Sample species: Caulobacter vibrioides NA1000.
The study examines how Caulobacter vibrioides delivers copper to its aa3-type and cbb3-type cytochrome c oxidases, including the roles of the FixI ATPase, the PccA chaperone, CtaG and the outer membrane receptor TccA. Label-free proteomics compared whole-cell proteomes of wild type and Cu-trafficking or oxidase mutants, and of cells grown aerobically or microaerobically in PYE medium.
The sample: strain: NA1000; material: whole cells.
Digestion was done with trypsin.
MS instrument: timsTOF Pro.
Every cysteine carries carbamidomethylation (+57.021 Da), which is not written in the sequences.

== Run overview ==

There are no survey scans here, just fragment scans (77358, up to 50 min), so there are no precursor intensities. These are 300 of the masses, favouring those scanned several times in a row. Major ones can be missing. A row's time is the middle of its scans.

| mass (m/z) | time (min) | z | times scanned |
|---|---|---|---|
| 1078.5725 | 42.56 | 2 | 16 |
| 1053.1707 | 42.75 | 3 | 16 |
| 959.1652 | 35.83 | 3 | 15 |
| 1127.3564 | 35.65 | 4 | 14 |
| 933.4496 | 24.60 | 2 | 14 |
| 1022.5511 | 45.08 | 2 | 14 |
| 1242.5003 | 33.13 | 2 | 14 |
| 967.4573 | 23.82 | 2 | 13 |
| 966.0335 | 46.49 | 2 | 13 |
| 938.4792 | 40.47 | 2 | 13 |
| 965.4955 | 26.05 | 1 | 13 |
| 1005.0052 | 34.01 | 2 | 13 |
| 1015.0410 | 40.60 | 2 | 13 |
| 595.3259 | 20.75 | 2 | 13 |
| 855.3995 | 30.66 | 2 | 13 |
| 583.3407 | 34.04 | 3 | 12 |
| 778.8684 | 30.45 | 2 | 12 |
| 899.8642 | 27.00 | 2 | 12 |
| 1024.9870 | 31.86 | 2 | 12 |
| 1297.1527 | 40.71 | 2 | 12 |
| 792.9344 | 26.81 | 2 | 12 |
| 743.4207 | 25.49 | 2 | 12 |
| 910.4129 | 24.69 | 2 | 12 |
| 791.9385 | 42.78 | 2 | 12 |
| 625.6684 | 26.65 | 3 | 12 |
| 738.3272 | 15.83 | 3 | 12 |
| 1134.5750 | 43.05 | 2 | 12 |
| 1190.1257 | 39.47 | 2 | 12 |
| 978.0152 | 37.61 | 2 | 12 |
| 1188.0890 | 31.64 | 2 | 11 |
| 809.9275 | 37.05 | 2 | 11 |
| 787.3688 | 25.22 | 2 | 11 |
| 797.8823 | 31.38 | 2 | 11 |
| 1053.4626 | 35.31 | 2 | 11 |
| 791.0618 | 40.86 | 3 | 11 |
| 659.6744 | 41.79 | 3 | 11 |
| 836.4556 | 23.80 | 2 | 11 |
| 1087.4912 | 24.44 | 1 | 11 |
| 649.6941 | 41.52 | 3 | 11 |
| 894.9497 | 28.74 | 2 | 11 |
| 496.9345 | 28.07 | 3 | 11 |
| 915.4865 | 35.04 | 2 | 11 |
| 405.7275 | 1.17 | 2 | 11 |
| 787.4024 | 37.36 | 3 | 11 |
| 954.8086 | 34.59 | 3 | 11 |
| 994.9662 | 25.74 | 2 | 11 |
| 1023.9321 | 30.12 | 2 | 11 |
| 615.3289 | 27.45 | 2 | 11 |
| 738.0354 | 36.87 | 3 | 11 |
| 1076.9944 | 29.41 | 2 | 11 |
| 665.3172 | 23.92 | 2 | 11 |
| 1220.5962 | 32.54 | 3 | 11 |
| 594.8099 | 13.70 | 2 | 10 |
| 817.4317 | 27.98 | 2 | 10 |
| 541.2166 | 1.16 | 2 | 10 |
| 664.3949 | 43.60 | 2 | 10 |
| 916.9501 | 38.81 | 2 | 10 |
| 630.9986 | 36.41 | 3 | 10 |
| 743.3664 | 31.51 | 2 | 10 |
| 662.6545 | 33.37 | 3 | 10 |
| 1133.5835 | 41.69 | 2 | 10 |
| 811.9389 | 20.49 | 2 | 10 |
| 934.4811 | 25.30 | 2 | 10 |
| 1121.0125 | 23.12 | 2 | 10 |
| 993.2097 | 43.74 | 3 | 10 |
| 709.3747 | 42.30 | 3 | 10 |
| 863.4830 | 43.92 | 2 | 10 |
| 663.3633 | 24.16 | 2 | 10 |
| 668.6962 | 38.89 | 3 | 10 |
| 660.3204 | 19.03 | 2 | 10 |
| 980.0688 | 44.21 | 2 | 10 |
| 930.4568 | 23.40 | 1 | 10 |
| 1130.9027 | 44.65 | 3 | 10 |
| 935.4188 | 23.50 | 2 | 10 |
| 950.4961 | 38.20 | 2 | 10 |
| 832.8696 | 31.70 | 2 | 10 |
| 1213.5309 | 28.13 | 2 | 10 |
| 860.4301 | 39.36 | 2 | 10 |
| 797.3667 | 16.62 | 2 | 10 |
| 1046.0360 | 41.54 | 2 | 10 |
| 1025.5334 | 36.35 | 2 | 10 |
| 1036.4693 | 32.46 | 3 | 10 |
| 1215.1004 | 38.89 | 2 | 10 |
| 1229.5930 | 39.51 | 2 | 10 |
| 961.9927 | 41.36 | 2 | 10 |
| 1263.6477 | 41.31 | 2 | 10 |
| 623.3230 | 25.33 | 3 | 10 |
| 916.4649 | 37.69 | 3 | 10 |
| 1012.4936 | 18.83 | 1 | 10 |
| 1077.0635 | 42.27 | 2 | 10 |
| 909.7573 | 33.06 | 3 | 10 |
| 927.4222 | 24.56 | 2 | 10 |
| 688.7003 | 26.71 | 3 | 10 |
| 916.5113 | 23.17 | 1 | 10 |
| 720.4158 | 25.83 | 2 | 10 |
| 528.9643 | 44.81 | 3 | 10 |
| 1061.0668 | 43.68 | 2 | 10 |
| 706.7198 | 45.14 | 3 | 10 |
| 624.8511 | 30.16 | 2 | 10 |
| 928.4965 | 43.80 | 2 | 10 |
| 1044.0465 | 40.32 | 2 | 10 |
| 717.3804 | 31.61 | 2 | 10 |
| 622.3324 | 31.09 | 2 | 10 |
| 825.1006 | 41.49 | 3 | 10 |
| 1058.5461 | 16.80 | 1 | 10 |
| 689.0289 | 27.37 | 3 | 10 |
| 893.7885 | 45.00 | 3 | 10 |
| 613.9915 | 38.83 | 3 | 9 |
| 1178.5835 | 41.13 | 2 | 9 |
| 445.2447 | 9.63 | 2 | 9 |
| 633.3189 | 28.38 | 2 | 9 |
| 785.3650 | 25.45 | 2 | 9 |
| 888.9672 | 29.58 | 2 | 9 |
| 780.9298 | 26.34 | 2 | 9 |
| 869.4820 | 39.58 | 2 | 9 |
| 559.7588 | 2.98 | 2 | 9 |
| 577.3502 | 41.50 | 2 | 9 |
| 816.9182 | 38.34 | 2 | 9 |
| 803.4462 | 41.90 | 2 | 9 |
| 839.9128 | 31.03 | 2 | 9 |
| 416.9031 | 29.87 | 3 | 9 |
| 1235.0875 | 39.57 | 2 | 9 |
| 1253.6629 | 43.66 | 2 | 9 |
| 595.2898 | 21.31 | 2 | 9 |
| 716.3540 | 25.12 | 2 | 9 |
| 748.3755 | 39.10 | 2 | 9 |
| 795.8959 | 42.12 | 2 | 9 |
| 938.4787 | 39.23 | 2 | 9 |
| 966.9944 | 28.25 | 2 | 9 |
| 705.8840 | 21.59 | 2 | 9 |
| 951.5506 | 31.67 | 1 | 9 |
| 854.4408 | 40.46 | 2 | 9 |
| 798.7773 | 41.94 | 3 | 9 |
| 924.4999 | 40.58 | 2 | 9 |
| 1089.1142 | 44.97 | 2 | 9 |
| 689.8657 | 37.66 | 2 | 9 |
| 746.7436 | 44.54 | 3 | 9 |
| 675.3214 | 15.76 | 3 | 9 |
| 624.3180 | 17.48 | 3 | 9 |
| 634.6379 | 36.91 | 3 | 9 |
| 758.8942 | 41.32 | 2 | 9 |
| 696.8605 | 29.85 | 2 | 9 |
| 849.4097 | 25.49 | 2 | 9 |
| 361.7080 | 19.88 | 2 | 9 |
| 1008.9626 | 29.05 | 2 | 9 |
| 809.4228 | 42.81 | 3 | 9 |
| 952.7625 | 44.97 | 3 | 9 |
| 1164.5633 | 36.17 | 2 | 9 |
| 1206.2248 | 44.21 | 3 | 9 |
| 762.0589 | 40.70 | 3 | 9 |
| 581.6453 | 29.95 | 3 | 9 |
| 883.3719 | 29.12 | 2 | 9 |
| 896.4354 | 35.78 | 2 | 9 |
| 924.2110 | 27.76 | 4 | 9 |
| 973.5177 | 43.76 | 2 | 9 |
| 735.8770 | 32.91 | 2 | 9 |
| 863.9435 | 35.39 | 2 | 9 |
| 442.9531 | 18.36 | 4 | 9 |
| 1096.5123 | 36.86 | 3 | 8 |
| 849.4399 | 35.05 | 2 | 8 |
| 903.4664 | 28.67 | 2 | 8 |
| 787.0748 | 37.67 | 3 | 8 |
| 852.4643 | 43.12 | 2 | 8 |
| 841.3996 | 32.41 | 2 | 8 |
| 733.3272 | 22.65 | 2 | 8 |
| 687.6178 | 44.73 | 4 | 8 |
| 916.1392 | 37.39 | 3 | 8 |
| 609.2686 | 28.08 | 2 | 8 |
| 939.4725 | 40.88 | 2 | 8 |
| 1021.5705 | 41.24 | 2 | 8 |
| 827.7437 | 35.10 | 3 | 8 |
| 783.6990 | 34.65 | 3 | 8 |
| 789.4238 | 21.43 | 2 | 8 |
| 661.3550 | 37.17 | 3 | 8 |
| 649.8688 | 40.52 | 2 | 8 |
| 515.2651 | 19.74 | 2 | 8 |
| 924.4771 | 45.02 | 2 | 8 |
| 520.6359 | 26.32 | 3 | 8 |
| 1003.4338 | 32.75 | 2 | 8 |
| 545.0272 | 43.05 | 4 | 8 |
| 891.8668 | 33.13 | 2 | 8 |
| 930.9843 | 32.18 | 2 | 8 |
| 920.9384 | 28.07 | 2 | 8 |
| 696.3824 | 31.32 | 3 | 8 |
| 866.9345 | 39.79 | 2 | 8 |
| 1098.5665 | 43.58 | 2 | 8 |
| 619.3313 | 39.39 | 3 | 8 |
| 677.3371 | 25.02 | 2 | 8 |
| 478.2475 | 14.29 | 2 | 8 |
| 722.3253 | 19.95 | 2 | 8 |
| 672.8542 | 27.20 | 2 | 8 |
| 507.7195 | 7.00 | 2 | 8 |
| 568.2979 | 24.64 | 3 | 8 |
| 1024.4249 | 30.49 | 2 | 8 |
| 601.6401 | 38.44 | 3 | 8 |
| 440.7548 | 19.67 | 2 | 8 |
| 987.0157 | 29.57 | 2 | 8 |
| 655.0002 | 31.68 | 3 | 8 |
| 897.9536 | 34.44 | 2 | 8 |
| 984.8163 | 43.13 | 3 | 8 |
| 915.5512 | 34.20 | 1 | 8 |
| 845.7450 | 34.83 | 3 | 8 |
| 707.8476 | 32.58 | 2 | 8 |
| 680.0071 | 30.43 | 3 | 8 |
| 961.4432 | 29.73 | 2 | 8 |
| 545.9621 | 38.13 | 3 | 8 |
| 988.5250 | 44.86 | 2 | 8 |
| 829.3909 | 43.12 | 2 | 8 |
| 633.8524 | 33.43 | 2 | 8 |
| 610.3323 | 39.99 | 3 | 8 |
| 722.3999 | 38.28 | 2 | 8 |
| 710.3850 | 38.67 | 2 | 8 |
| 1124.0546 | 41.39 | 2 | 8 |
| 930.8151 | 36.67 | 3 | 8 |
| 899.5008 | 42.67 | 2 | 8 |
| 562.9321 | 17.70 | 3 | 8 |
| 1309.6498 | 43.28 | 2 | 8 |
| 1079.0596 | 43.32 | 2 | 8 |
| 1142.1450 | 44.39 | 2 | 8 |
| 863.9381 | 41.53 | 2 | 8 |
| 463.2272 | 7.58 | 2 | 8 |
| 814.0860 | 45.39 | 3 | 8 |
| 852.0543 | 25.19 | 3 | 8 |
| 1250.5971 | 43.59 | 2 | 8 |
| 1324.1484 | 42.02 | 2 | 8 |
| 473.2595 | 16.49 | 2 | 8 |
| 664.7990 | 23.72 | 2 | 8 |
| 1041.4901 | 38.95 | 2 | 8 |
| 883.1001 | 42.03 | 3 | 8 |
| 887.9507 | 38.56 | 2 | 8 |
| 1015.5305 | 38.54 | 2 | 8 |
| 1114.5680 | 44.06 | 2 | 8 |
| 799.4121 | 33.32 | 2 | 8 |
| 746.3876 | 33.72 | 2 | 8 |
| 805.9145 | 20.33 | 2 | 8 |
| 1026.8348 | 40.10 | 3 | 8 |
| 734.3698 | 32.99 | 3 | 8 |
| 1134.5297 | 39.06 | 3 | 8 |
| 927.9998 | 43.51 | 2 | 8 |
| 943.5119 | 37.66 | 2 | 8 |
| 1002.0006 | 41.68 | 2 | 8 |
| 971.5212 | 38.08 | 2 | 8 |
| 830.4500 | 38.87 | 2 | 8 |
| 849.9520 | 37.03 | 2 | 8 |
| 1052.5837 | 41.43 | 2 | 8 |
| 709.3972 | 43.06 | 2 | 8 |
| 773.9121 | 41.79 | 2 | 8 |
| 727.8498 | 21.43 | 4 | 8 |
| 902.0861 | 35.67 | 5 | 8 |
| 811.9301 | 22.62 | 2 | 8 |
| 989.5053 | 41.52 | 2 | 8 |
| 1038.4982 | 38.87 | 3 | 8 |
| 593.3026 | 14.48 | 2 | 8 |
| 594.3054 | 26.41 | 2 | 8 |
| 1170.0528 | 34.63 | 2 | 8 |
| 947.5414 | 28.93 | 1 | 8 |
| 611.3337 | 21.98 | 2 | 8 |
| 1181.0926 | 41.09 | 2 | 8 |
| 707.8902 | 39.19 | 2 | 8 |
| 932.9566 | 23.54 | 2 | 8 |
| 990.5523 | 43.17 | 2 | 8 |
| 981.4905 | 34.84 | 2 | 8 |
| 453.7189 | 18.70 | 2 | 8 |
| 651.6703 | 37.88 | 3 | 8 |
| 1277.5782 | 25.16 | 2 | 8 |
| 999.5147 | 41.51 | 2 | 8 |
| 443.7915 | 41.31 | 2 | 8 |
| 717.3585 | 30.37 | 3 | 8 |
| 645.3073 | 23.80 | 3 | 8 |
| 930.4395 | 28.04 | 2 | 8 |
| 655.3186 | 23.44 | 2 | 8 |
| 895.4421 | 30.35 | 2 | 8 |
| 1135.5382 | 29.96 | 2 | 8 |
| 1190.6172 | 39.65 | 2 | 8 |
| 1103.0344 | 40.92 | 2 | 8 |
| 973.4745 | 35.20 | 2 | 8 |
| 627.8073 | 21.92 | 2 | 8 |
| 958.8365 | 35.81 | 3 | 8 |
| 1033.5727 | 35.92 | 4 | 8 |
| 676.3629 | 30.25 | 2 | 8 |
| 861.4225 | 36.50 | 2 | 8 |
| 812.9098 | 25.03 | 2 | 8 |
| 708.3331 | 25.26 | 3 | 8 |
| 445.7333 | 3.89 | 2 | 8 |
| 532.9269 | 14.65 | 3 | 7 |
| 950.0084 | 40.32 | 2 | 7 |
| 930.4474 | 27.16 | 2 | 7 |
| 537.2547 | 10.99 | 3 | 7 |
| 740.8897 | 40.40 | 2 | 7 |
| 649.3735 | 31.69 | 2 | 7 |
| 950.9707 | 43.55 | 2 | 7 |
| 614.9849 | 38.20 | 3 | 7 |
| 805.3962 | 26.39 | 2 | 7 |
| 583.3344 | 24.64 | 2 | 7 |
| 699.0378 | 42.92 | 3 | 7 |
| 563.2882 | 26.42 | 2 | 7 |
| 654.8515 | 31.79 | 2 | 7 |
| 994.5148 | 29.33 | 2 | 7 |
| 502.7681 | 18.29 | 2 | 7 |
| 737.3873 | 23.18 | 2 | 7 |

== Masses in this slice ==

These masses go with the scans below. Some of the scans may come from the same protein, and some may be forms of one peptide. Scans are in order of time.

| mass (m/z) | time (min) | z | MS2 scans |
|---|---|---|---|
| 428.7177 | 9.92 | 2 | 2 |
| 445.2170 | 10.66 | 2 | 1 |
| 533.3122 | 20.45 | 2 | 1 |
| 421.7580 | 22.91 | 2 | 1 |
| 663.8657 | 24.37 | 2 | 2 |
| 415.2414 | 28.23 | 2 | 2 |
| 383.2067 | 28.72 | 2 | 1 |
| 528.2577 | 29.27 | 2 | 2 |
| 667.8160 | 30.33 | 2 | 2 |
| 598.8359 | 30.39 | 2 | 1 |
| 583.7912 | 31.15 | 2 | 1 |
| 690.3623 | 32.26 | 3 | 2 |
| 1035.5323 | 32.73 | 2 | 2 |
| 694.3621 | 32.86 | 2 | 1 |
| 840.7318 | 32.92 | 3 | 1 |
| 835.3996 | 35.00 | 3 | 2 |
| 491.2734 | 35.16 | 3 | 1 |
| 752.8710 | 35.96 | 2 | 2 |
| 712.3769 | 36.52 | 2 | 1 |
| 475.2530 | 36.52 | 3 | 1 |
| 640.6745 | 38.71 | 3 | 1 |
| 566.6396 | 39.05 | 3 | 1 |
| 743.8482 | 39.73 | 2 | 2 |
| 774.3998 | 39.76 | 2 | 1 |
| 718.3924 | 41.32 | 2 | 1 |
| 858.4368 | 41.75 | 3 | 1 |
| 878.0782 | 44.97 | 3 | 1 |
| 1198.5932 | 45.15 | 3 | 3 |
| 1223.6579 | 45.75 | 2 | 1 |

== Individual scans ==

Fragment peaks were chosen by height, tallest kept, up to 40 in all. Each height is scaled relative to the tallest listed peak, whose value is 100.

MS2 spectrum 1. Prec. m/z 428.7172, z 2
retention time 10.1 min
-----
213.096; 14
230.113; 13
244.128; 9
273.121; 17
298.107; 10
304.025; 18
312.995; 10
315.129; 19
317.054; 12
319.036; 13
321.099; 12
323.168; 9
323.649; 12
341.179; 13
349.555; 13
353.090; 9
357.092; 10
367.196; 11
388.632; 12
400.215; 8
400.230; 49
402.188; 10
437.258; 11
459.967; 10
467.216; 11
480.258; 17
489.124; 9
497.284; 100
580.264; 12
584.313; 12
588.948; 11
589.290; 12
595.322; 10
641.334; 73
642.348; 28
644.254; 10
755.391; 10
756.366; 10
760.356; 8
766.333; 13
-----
Best hit: TNGSPPAGR - firm, 99%
Ions assigned: 400.230 = y4, 497.284 = y5, 584.313 = y6, 641.334 = y7, 755.391 = y8, 273.121 = b3, 480.258 = y5-NH3

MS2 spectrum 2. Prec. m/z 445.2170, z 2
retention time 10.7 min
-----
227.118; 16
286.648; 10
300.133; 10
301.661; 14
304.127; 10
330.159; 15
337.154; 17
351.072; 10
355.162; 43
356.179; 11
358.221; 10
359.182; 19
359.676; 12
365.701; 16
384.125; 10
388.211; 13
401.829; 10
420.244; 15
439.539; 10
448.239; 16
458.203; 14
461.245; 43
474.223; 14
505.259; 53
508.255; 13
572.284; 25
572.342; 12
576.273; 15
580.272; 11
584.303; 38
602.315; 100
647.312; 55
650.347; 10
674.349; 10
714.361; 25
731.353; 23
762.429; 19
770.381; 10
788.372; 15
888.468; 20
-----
Best hit: TGEPGAETK - firm, 99%
Ions assigned: 448.239 = y4, 505.259 = y5, 602.315 = y6, 301.661 = y6++, 731.353 = y7, 788.372 = y8, 584.303 = y6-H2O, 355.162 = internal EPGA

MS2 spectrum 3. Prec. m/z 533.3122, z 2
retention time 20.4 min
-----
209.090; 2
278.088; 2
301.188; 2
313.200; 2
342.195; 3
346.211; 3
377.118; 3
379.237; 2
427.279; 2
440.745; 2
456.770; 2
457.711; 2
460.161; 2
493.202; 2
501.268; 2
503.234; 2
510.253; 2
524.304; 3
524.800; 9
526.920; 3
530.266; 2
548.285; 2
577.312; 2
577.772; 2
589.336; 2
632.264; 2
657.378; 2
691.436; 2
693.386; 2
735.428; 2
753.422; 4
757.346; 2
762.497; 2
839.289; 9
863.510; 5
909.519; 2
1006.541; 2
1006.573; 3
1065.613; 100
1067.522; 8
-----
Best hit: RGVPPIAAER - good, 90%
Ions assigned: 753.422 = y7, 909.519 = y9, 313.200 = b3, 691.436 = b7, 346.211 = b7++, 735.428 = y7-H2O, 524.304 = parent-H2O++, 524.800 = parent-NH3++

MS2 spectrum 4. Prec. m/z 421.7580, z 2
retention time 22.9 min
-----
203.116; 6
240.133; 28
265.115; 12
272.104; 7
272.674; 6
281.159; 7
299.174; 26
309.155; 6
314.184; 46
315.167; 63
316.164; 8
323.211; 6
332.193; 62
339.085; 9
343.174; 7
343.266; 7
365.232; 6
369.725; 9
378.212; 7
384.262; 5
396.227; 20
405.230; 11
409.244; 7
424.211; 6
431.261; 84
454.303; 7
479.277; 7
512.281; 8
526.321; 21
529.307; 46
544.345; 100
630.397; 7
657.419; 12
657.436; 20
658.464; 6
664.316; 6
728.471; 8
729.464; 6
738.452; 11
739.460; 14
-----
Best hit: NALLVQGK - firm, 99%
Ions assigned: 332.193 = y3, 431.261 = y4, 544.345 = y5, 272.674 = y5++, 657.436 = y6, 728.471 = y7, 299.174 = b3, 314.184 = y3-H2O, 315.167 = y3-NH3, 281.159 = b3-H2O, 454.303 = internal LLVQ

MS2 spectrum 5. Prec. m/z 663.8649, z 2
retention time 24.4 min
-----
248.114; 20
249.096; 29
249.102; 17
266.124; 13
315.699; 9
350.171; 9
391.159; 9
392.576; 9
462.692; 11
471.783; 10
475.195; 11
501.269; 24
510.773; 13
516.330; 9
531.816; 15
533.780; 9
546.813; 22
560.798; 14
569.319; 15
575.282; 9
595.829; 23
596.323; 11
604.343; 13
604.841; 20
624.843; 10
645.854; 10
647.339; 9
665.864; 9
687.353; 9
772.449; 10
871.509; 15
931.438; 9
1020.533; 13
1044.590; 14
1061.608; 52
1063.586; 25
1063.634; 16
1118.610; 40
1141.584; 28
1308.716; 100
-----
Best hit: QHPPRPLPNVAT - good, 90%
Ions assigned: 501.269 = y5, 1061.608 = y10, 266.124 = b2, 604.343 = b11++, 1044.590 = y10-NH3, 248.114 = b2-H2O, 249.096 = b2-NH3, 1020.533 = b9-NH3, 510.773 = b9-NH3++, 1118.610 = b10-H2O, 595.829 = b11-NH3++

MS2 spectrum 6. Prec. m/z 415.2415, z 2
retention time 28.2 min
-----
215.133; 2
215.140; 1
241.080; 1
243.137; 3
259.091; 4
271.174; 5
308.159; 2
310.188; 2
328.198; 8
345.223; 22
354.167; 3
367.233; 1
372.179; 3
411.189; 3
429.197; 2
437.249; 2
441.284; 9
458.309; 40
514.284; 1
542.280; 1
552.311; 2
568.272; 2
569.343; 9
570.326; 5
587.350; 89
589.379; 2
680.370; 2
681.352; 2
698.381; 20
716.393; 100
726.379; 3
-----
Best hit: IEELGLR - firm, 99%
Ions assigned: 345.223 = y3, 458.309 = y4, 587.350 = y5, 716.393 = y6, 243.137 = b2, 372.179 = b3, 542.280 = b5, 271.174 = y2-NH3, 328.198 = y3-NH3, 441.284 = y4-NH3, 569.343 = y5-H2O, 570.326 = y5-NH3, 698.381 = y6-H2O, 354.167 = b3-H2O, 215.140 = a2, 514.284 = a5, 241.080 = internal EE-H2O, 259.091 = internal EE, 429.197 = internal EELG

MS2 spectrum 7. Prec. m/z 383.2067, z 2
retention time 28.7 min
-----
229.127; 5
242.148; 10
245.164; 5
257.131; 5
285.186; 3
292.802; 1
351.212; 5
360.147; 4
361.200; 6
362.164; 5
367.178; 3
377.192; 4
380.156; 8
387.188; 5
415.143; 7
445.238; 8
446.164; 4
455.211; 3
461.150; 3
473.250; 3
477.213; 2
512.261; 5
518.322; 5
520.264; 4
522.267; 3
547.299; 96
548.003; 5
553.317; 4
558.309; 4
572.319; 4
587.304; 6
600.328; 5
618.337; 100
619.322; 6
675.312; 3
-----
Best hit: FAGLMAR - firm, 99%
Ions assigned: 377.192 = y3, 547.299 = y5, 618.337 = y6, 520.264 = b5, 229.127 = y2-NH3, 473.250 = y4-NH3, 242.148 = internal AGL

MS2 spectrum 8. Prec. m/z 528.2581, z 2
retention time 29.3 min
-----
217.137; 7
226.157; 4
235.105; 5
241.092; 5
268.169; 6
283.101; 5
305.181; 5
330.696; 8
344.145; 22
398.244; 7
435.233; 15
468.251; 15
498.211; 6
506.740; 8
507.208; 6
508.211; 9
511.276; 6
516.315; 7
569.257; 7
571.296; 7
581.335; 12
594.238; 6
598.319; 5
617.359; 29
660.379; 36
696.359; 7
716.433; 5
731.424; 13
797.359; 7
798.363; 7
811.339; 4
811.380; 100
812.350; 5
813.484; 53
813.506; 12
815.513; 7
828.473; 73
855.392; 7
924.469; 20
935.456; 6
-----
Best hit: MIDDLYSAK - firm, 99%
Ions assigned: 305.181 = y3, 468.251 = y4, 581.335 = y5, 696.359 = y6, 811.380 = y7, 924.469 = y8, 217.137 = a2, 344.145 = internal IDD, 507.208 = internal DDLY

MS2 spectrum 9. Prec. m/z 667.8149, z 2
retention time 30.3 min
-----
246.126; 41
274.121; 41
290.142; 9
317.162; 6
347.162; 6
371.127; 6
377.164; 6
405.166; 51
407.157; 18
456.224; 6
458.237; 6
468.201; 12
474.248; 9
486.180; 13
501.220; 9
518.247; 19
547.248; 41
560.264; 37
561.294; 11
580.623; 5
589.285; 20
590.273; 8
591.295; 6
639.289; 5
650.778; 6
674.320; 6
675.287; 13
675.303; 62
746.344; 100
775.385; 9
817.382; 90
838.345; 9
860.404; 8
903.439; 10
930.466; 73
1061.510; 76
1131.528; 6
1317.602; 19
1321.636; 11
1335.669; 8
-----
Best hit: CLMLAAQAEGDR - firm, 99%
Ions assigned: 290.142 = y2, 347.162 = y3, 547.248 = y5, 675.303 = y6, 746.344 = y7, 817.382 = y8, 930.466 = y9, 1061.510 = y10, 274.121 = b2, 405.166 = b3, 518.247 = b4, 589.285 = b5, 246.126 = a2, 377.164 = a3

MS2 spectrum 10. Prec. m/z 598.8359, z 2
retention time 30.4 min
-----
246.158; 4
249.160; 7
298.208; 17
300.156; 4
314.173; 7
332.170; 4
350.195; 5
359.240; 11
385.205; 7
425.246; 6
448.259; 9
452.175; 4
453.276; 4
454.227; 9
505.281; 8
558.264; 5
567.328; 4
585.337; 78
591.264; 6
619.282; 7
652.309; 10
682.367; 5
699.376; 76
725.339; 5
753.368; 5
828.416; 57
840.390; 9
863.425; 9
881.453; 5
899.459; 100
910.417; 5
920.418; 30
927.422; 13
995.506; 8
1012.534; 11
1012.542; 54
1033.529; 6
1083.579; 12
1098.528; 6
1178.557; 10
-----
Best hit: IAIAENPELAR - tentative, 50%; alternatively LAIAENPELAR - tentative, 50%
These differ only by I and L, which have the same mass.
Ions assigned (top candidate): 246.158 = y2, 359.240 = y3, 585.337 = y5, 699.376 = y6, 350.195 = y6++, 828.416 = y7, 899.459 = y8, 1012.542 = y9, 1083.579 = y10, 298.208 = b3, 567.328 = y5-H2O, 881.453 = y8-H2O, 995.506 = y9-NH3, 314.173 = internal IAE, 385.205 = internal AIAE, 454.227 = internal NPEL

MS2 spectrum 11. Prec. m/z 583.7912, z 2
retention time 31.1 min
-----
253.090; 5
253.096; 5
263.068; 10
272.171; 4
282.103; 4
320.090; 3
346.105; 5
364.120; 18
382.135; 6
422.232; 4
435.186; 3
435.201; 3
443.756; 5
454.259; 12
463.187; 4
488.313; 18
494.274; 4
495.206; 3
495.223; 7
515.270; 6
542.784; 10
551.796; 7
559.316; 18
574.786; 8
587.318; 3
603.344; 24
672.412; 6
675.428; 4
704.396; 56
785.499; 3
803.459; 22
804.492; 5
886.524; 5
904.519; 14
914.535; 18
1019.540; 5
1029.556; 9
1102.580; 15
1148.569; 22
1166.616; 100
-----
Best hit: M(ox)DTVTDLSLR - firm, 99%
Ions assigned: 488.313 = y4, 603.344 = y5, 704.396 = y6, 803.459 = y7, 904.519 = y8, 1019.540 = y9, 263.068 = b2, 364.120 = b3, 463.187 = b4, 443.756 = y8-H2O++, 346.105 = b3-H2O, 551.796 = parent-CH4SO++, 574.786 = parent-H2O++

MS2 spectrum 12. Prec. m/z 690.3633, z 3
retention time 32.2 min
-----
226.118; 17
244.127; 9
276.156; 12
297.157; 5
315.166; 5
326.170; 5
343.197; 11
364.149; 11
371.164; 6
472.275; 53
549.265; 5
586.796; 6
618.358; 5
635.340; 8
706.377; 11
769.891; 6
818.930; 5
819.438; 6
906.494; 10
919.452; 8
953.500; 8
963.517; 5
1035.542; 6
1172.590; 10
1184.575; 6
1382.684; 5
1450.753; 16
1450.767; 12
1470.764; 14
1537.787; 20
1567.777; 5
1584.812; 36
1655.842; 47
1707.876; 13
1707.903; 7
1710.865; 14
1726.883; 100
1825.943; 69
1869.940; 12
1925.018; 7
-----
Best hit: GSVVAANGQLHEISAYPVEK - firm, 99%
Ions assigned: 276.156 = y2, 472.275 = y4, 635.340 = y5, 706.377 = y6, 906.494 = y8, 1035.542 = y9, 1172.590 = y10, 586.796 = y10++, 1470.764 = y13, 1584.812 = y14, 1655.842 = y15, 1726.883 = y16, 1825.943 = y17, 1925.018 = y18, 244.127 = b3, 343.197 = b4, 1567.777 = y14-NH3, 226.118 = b3-H2O, 326.170 = internal PVE
Another precursor seems to contribute: AEYAVSPDTAIYATATGNKK/3 at m/z 691.02, with 364.149 = b3, 618.358 = y6, 953.500 = y9, 1450.753 = y14, 1537.787 = y15, 1707.903 = y17

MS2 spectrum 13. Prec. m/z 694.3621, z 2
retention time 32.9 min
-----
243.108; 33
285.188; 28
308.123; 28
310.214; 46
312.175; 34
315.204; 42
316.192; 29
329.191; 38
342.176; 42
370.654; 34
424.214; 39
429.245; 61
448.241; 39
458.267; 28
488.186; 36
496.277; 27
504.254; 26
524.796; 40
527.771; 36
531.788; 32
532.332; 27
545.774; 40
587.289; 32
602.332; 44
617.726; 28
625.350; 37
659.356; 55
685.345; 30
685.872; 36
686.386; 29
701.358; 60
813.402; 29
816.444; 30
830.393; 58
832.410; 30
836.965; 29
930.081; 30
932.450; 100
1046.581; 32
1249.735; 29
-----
Best hit: LTLETEGLSDGPR - good, 90%
Ions assigned: 329.191 = y3, 701.358 = y7, 830.393 = y8, 587.289 = y11++, 342.176 = y7-H2O++, 310.214 = b3-H2O, 685.345 = parent-H2O++

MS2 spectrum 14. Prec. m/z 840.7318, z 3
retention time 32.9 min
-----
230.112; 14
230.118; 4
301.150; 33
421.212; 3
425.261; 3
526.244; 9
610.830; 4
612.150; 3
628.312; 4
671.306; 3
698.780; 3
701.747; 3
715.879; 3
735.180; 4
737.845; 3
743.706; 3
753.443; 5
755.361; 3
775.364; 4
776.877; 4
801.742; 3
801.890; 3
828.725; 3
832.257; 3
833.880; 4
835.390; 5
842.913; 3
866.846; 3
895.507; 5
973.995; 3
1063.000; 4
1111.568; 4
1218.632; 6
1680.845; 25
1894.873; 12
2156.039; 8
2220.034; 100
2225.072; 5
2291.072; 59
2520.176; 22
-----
Best hit: TQAPDLEVDGEM(ox)HADAALSQHLR - good, 90%
Ions assigned: 425.261 = y3, 753.443 = y6, 895.507 = y8, 1218.632 = y11, 833.880 = y15++, 1894.873 = y17, 2220.034 = y20, 2291.072 = y21, 230.112 = b2, 301.150 = b3, 755.361 = b7, 2156.039 = y20-CH4SO, 2520.176 = parent

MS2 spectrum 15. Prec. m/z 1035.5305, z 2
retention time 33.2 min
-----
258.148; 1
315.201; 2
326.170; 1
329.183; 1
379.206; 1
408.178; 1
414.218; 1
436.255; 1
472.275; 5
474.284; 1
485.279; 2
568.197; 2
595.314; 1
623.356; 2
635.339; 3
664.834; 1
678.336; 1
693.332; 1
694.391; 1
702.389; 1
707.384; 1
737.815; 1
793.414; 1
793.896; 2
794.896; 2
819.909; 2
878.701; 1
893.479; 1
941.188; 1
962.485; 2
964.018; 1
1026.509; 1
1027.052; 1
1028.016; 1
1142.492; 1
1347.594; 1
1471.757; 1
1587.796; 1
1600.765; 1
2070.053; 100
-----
Against scan 12, this peptide measures about 0.98 Da heavier. The peaks in common include scan 12's y4 and y5. Shifted by that mass: scan 12's y13 to 1471.757.
Best hit: GSVVAANGQ(deam)LHEISAYPVEK - tentative, 55%; alternatively GSVVAAN(deam)GQLHEISAYPVEK - speculative, 25%; alternatively another sequence or form - speculative, 20%
Positional isomers that this scan does not fully resolve.
Ions assigned (top candidate): 472.275 = y4, 635.339 = y5, 793.414 = y7, 1471.757 = y13, 485.279 = b6, 962.485 = b19++, 258.148 = y2-H2O, 819.909 = y15-H2O++, 1026.509 = parent-H2O++

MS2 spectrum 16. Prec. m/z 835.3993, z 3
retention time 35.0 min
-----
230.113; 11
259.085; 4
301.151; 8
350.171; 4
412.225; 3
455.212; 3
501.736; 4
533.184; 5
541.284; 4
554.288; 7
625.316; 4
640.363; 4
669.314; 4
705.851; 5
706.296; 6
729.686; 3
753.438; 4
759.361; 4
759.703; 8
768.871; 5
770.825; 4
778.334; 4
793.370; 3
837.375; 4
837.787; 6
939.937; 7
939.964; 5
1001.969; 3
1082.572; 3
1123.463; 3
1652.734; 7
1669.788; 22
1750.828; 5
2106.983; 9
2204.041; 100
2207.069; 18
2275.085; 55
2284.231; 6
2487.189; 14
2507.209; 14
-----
Compared with scan 14, the neutral mass is about 16.00 Da lighter. Shared peaks include scan 14's b2, b3 and y6. Moved by the same mass: that scan's y20 to 2204.041, y21 to 2275.085.
Best hit: TQAPDLEVDGEMHADAALSQHLR - good, 90%
Ions assigned: 640.363 = y5, 753.438 = y6, 541.284 = y10++, 939.937 = y17++, 2106.983 = y19, 2204.041 = y20, 2275.085 = y21, 230.113 = b2, 301.151 = b3, 759.361 = y14-H2O++, 455.212 = internal PDLE

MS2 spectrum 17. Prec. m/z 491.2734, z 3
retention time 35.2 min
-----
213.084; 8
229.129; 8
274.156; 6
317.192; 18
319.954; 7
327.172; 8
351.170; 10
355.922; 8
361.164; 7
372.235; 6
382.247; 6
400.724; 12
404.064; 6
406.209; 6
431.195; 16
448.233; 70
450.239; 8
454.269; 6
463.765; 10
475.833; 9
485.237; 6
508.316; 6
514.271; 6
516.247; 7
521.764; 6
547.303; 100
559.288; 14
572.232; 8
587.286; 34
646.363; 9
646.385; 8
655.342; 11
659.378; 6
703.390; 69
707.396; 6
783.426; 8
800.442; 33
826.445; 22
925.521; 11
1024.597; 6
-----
Best hit: LKPDFAPGVVMAAR - firm, 99%
Ions assigned: 317.192 = y3, 448.233 = y4, 547.303 = y5, 274.156 = y5++, 646.363 = y6, 703.390 = y7, 800.442 = y8, 400.724 = y8++, 454.269 = b4, 826.445 = b8, 925.521 = b9, 1024.597 = b10, 229.129 = y2-NH3, 783.426 = y8-NH3, 655.342 = b6-NH3, 213.084 = internal PD, 431.195 = internal PDFA

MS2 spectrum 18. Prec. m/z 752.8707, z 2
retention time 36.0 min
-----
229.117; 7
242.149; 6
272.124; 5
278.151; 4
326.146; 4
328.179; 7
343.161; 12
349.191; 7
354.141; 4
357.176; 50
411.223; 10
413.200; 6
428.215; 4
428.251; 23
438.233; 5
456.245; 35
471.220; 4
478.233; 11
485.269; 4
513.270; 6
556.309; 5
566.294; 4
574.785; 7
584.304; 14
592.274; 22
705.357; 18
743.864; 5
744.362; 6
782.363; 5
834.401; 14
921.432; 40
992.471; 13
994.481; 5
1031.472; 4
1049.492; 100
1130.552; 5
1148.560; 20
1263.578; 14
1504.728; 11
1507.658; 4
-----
Best hit: GALDVGASEINEAMK - firm, 99%
Ions assigned: 278.151 = y2, 349.191 = y3, 478.233 = y4, 592.274 = y5, 705.357 = y6, 834.401 = y7, 921.432 = y8, 992.471 = y9, 1049.492 = y10, 1148.560 = y11, 574.785 = y11++, 1263.578 = y12, 242.149 = b3, 357.176 = b4, 456.245 = b5, 513.270 = b6, 584.304 = b7, 1031.472 = y10-H2O, 1130.552 = y11-H2O, 438.233 = b5-H2O, 566.294 = b7-H2O, 782.363 = b9-H2O, 428.251 = a5, 485.269 = a6, 556.309 = a7, 743.864 = parent-H2O++, 744.362 = parent-NH3++, 1504.728 = parent, 229.117 = internal LD, 272.124 = internal DVG, 343.161 = internal DVGA, 428.215 = internal INEA

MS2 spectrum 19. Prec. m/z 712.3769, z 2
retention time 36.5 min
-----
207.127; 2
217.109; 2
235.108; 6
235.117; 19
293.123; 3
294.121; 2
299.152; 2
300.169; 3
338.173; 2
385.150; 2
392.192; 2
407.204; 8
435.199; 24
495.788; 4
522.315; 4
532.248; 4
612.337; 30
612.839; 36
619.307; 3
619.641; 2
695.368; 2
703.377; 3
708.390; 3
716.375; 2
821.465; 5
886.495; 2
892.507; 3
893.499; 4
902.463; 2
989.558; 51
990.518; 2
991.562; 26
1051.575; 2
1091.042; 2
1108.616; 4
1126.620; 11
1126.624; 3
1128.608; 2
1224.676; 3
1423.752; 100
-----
Best hit: AEPHPALWLAYR - firm, 99%
Ions assigned: 708.390 = y5, 821.465 = y6, 892.507 = y7, 989.558 = y8, 1126.620 = y9, 612.337 = y10++, 435.199 = b4, 532.248 = b5, 716.375 = b7, 902.463 = b8, 392.192 = y3-NH3, 407.204 = a4, 703.377 = parent-H2O++, 1423.752 = parent, 612.839 = y10++ isotope

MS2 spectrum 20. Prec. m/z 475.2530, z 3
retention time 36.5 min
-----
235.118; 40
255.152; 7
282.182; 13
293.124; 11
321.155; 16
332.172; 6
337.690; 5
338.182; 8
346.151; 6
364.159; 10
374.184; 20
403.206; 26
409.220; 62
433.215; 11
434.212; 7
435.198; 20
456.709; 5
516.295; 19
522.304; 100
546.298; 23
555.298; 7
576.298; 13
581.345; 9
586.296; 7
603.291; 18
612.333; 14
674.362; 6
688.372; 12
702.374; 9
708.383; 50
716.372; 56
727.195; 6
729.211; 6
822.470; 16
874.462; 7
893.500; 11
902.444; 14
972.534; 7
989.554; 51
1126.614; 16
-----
The same neutral mass as scan 19, at another charge and at about the same time. The peaks in common include that scan's b4, b7, b8, y5, y8, y9 and y10++.
Best hit: AEPHPALWLAYR - firm, 99%
Ions assigned: 338.182 = y2, 409.220 = y3, 522.304 = y4, 708.383 = y5, 989.554 = y8, 1126.614 = y9, 612.333 = y10++, 435.198 = b4, 603.291 = b6, 716.372 = b7, 902.444 = b8, 321.155 = y2-NH3, 972.534 = y8-NH3, 555.298 = y9-NH3++, 874.462 = a8, 235.118 = internal PH, 282.182 = internal PAL, 332.172 = internal PHP, 346.151 = internal EPH-H2O, 364.159 = internal EPH, 403.206 = internal PHPA, 516.295 = internal PHPAL, 581.345 = internal PALWL, 702.374 = internal PHPALW

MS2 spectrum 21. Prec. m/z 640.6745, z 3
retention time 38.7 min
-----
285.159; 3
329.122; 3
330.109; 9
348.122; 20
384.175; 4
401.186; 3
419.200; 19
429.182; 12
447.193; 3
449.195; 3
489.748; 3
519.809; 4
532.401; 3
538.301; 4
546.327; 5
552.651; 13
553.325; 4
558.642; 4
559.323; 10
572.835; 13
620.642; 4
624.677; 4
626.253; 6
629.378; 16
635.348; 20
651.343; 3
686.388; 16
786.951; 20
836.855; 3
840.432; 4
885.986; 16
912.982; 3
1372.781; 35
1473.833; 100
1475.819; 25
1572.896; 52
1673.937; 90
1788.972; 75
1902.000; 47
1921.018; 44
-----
Best hit: MDTVTDLSLREIGVAATK - good, 90%
Ions assigned: 546.327 = y6, 572.835 = y11++, 629.378 = y12++, 1372.781 = y13, 1473.833 = y14, 1572.896 = y15, 786.951 = y15++, 1673.937 = y16, 1788.972 = y17, 348.122 = b3, 447.193 = b4, 885.986 = y17-H2O++, 330.109 = b3-H2O, 429.182 = b4-H2O

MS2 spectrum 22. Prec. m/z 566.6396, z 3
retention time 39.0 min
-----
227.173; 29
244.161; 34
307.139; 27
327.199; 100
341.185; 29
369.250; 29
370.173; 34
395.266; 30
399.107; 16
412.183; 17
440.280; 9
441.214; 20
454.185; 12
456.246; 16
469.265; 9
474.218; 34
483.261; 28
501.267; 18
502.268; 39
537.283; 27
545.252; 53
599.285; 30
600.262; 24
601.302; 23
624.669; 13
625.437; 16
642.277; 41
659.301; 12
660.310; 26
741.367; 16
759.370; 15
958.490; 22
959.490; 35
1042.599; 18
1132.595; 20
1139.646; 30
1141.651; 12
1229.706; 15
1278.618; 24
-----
Best hit: AALLAASAASLVNADDPK - good, 90%
Ions assigned: 474.218 = y4, 545.252 = y5, 659.301 = y6, 958.490 = y9, 369.250 = b4, 440.280 = b5, 341.185 = y3-H2O, 642.277 = y6-NH3, 327.199 = internal LVN

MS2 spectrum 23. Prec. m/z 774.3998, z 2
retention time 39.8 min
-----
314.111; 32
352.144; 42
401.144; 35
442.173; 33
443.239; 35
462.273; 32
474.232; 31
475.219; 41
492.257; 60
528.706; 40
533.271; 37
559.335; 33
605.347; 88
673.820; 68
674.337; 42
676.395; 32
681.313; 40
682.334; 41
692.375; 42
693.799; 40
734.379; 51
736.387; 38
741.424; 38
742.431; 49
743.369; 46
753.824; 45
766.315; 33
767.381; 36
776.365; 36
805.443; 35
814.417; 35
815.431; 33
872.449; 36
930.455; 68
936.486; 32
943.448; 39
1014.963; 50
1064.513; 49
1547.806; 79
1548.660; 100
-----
Best hit: ALLGEQMAEIGLM(ox)R - good, 90%
Ions assigned: 492.257 = y4, 605.347 = y5, 734.379 = y6, 1064.513 = y9, 682.334 = y12++, 743.369 = b7, 814.417 = b8, 943.448 = b9, 741.424 = y7-CH4SO, 673.820 = y12-NH3++

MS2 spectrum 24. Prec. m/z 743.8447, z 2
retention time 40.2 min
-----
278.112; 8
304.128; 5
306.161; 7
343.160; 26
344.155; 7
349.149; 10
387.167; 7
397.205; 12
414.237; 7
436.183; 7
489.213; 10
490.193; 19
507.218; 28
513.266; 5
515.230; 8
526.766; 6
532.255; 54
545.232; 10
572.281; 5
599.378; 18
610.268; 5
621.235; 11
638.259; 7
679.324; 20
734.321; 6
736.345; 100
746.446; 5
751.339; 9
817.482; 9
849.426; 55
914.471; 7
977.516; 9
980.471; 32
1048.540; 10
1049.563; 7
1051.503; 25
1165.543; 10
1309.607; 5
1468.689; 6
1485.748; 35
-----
Best hit: SAYNAMLGFPEMR - firm, 99%
Ions assigned: 306.161 = y2, 532.255 = y4, 679.324 = y5, 736.345 = y6, 849.426 = y7, 980.471 = y8, 1051.503 = y9, 1165.543 = y10, 436.183 = b4, 507.218 = b5, 638.259 = b6, 751.339 = b7, 515.230 = y4-NH3, 304.128 = b3-H2O, 489.213 = b5-H2O, 490.193 = b5-NH3, 621.235 = b6-NH3, 734.321 = b7-NH3, 610.268 = a6, 278.112 = internal YN, 349.149 = internal AYN

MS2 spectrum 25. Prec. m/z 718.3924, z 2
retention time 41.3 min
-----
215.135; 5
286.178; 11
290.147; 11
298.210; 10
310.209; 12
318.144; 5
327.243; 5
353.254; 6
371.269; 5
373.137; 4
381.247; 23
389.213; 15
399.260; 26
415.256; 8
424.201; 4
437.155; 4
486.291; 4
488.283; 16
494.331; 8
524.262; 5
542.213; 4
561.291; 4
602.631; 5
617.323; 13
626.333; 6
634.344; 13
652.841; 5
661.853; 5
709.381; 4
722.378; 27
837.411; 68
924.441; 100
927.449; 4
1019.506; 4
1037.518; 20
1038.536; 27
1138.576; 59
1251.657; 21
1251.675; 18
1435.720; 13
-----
Best hit: IALTLSDSFVVDR - firm, 99%
Ions assigned: 290.147 = y2, 389.213 = y3, 488.283 = y4, 722.378 = y6, 837.411 = y7, 924.441 = y8, 1037.518 = y9, 1138.576 = y10, 1251.657 = y11, 626.333 = y11++, 661.853 = y12++, 298.210 = b3, 399.260 = b4, 1019.506 = y9-H2O, 617.323 = y11-H2O++, 652.841 = y12-H2O++, 381.247 = b4-H2O, 494.331 = b5-H2O, 371.269 = a4, 709.381 = parent-H2O++, 286.178 = internal ALT, 415.256 = internal LTLS

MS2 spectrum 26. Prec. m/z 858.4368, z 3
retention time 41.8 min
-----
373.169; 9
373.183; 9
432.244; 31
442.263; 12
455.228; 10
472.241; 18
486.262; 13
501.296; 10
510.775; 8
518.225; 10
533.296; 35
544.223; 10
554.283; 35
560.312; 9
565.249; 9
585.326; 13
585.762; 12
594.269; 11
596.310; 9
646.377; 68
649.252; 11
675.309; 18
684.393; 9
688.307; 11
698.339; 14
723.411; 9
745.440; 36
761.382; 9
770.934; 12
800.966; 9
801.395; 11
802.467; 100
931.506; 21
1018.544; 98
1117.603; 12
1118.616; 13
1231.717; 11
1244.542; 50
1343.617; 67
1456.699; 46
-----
Best hit: LVDPESGYDGPGGVIVSEGVITDVAK - firm, 99%
Ions assigned: 432.244 = y4, 533.296 = y5, 646.377 = y6, 745.440 = y7, 802.467 = y8, 931.506 = y9, 1018.544 = y10, 1117.603 = y11, 770.934 = y16++, 554.283 = b5, 698.339 = b7, 1244.542 = b13, 1343.617 = b14, 1456.699 = b15, 649.252 = internal PESGYD, 1118.616 = y11 isotope

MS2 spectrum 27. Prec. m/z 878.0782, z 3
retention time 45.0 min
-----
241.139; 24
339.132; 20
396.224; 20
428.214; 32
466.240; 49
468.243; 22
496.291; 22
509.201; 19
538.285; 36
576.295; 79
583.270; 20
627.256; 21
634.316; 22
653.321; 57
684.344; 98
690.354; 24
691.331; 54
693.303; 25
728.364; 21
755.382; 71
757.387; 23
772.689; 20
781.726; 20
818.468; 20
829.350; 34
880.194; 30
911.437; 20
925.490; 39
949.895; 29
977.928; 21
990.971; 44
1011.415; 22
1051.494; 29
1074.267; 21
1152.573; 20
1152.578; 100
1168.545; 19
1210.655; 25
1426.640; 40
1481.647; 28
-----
Best hit: GVAAPQEPDWSDLDPEGLAFAYQR - good, 90%
Ions assigned: 466.240 = y3, 684.344 = y5, 755.382 = y6, 925.490 = y8, 576.295 = y10++, 690.354 = y12++, 396.224 = b5, 653.321 = b7, 1051.494 = b10, 1481.647 = b14, 468.243 = internal PEGLA

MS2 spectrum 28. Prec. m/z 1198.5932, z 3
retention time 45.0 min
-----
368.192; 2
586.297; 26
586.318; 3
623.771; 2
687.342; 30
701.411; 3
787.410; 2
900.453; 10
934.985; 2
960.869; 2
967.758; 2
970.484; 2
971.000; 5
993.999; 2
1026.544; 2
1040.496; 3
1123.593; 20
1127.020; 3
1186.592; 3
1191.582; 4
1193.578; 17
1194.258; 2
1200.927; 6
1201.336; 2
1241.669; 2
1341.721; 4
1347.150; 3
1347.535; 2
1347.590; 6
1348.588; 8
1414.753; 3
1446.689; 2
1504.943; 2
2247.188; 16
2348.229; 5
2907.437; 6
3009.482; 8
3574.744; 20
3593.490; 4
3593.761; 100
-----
Best hit: HDMNAIGCVFTTPPLAEGPATAQSLINVTPDAQR picked at isotope +1 - tentative, 60%; alternatively another sequence or form - tentative, 40%
Ions assigned: 586.297 = y5, 687.342 = y6, 900.453 = y8, 1341.721 = y12, 1026.544 = y20++, 1123.593 = y22++, 623.771 = b11++, 1347.590 = b12, 1040.496 = b20++, 1347.150 = b26++, 1348.588 = b12 isotope

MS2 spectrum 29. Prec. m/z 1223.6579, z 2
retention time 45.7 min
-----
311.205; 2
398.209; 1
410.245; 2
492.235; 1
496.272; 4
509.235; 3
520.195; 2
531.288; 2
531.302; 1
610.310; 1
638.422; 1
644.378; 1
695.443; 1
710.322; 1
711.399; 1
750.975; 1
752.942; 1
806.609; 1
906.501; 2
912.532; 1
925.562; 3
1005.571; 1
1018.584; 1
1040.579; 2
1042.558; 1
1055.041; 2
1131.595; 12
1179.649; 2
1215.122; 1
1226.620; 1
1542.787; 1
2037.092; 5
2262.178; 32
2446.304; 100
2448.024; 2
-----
Best hit: LAPGAPADLVLCDIDAPIIVDAAR - good, 90%
Ions assigned: 531.288 = y5, 644.378 = y6, 925.562 = y9, 1040.579 = y10, 2037.092 = y19, 2262.178 = y22, 1131.595 = y22++, 410.245 = b5, 1018.584 = b11, 1215.122 = parent-NH3++, 2446.304 = parent, 509.235 = internal PGAPAD

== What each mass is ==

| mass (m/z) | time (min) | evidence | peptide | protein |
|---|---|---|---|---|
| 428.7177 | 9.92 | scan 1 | TNGSPPAGR | Transport protein (A0A0H3C5Z9) |
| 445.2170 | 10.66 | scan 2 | TGEPGAETK | Dihydroorotase (A0A0H3CAV9) |
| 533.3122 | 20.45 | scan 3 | RGVPPIAAER | NADP-dependent malic enzyme (A0A0H3CCV7) |
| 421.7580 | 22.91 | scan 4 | NALLVQGK | NADP-dependent malic enzyme (A0A0H3CCV7) |
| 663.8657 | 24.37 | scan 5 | QHPPRPLPNVAT | O-antigen polymerase (A0A0H3C4R6) |
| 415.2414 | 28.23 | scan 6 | IEELGLR | NADP-dependent malic enzyme (A0A0H3CCV7) |
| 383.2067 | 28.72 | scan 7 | FAGLMAR | HemY domain membrane protein (A0A0H3C3P8) |
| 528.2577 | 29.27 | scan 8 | MIDDLYSAK | Transport protein (A0A0H3C5Z9) |
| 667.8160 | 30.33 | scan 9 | CLMLAAQAEGDR | HemY domain membrane protein (A0A0H3C3P8) |
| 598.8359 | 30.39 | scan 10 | IAIAENPELAR (I or L uncertain) | NADP-dependent malic enzyme (A0A0H3CCV7) |
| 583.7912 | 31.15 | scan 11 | M(ox)DTVTDLSLR | CCNA_01221 |
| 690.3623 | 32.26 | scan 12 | GSVVAANGQLHEISAYPVEK | Fructokinase (A0A0H3CE85) |
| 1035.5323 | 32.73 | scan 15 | GSVVAANGQ(deam)LHEISAYPVEK (uncertain) | Fructokinase (A0A0H3CE85), if the peptide is right |
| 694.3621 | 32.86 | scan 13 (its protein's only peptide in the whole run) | LTLETEGLSDGPR | AraC-family transcriptional regulator (A0A0H3C7J2) (rests on one peptide) |
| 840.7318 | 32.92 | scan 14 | TQAPDLEVDGEM(ox)HADAALSQHLR | NADP-dependent malic enzyme (A0A0H3CCV7) |
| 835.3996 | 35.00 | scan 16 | TQAPDLEVDGEMHADAALSQHLR | NADP-dependent malic enzyme (A0A0H3CCV7) |
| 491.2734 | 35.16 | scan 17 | LKPDFAPGVVMAAR | HemY domain membrane protein (A0A0H3C3P8) |
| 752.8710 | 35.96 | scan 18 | GALDVGASEINEAMK | NADP-dependent malic enzyme (A0A0H3CCV7) |
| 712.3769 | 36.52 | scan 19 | AEPHPALWLAYR | HemY domain membrane protein (A0A0H3C3P8) |
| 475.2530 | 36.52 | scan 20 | AEPHPALWLAYR | HemY domain membrane protein (A0A0H3C3P8) |
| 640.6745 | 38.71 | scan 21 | MDTVTDLSLREIGVAATK | CCNA_01221 |
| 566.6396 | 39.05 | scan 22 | AALLAASAASLVNADDPK | HemY domain membrane protein (A0A0H3C3P8) |
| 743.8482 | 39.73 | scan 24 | SAYNAMLGFPEMR | HemY domain membrane protein (A0A0H3C3P8) |
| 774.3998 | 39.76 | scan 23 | ALLGEQMAEIGLM(ox)R | Dihydroorotase (A0A0H3CAV9) |
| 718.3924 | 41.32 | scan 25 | IALTLSDSFVVDR | Fructokinase (A0A0H3CE85) |
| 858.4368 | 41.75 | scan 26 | LVDPESGYDGPGGVIVSEGVITDVAK | Dihydroorotase (A0A0H3CAV9) |
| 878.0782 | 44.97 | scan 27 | GVAAPQEPDWSDLDPEGLAFAYQR | HemY domain membrane protein (A0A0H3C3P8) |
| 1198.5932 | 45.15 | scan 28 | HDMNAIGCVFTTPPLAEGPATAQSLINVTPDAQR picked at isotope +1 (uncertain) | Fructokinase (A0A0H3CE85), if the peptide is right |
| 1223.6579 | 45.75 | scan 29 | LAPGAPADLVLCDIDAPIIVDAAR | Dihydroorotase (A0A0H3CAV9) |

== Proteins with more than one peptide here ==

- Scans 1 and 8: 2 peptides of Transport protein (CCNA_00494, A0A0H3C5Z9). These scans cover residues 1-9 and 97-105 of its 153 residues.
- Scans 2, 23, 26 and 29: 4 peptides of Dihydroorotase (CCNA_02526, A0A0H3CAV9). These scans cover residues 14-39, 71-79, 137-150 and 376-399 of its 433 residues.
- Scans 3, 4, 6, 10, 14, 16 and 18: 6 peptides of NADP-dependent malic enzyme (CCNA_02704, A0A0H3CCV7). These scans cover residues 48-58, 176-183, 329-343, 482-488, 519-528 and 655-677 of its 758 residues.
- Scans 7, 9, 17, 19, 20, 22, 24 and 27: 7 peptides of HemY domain membrane protein (CCNA_00073, A0A0H3C3P8). These scans cover residues 140-152, 158-169, 229-246, 261-274, 295-306, 367-373 and 391-414 of its 511 residues.
- Scans 11 and 21: 2 peptides of Probable acyl carrier protein CCNA_01221 (CCNA_01221, A0A0H3C7L7). These scans cover residues 4-21 of its 86 residues.
- Scans 12 and 25: 2 peptides of Fructokinase (CCNA_03849, A0A0H3CE85). These scans cover residues 184-196 and 250-269 of its 329 residues. Scans 15 and 28 may belong here too.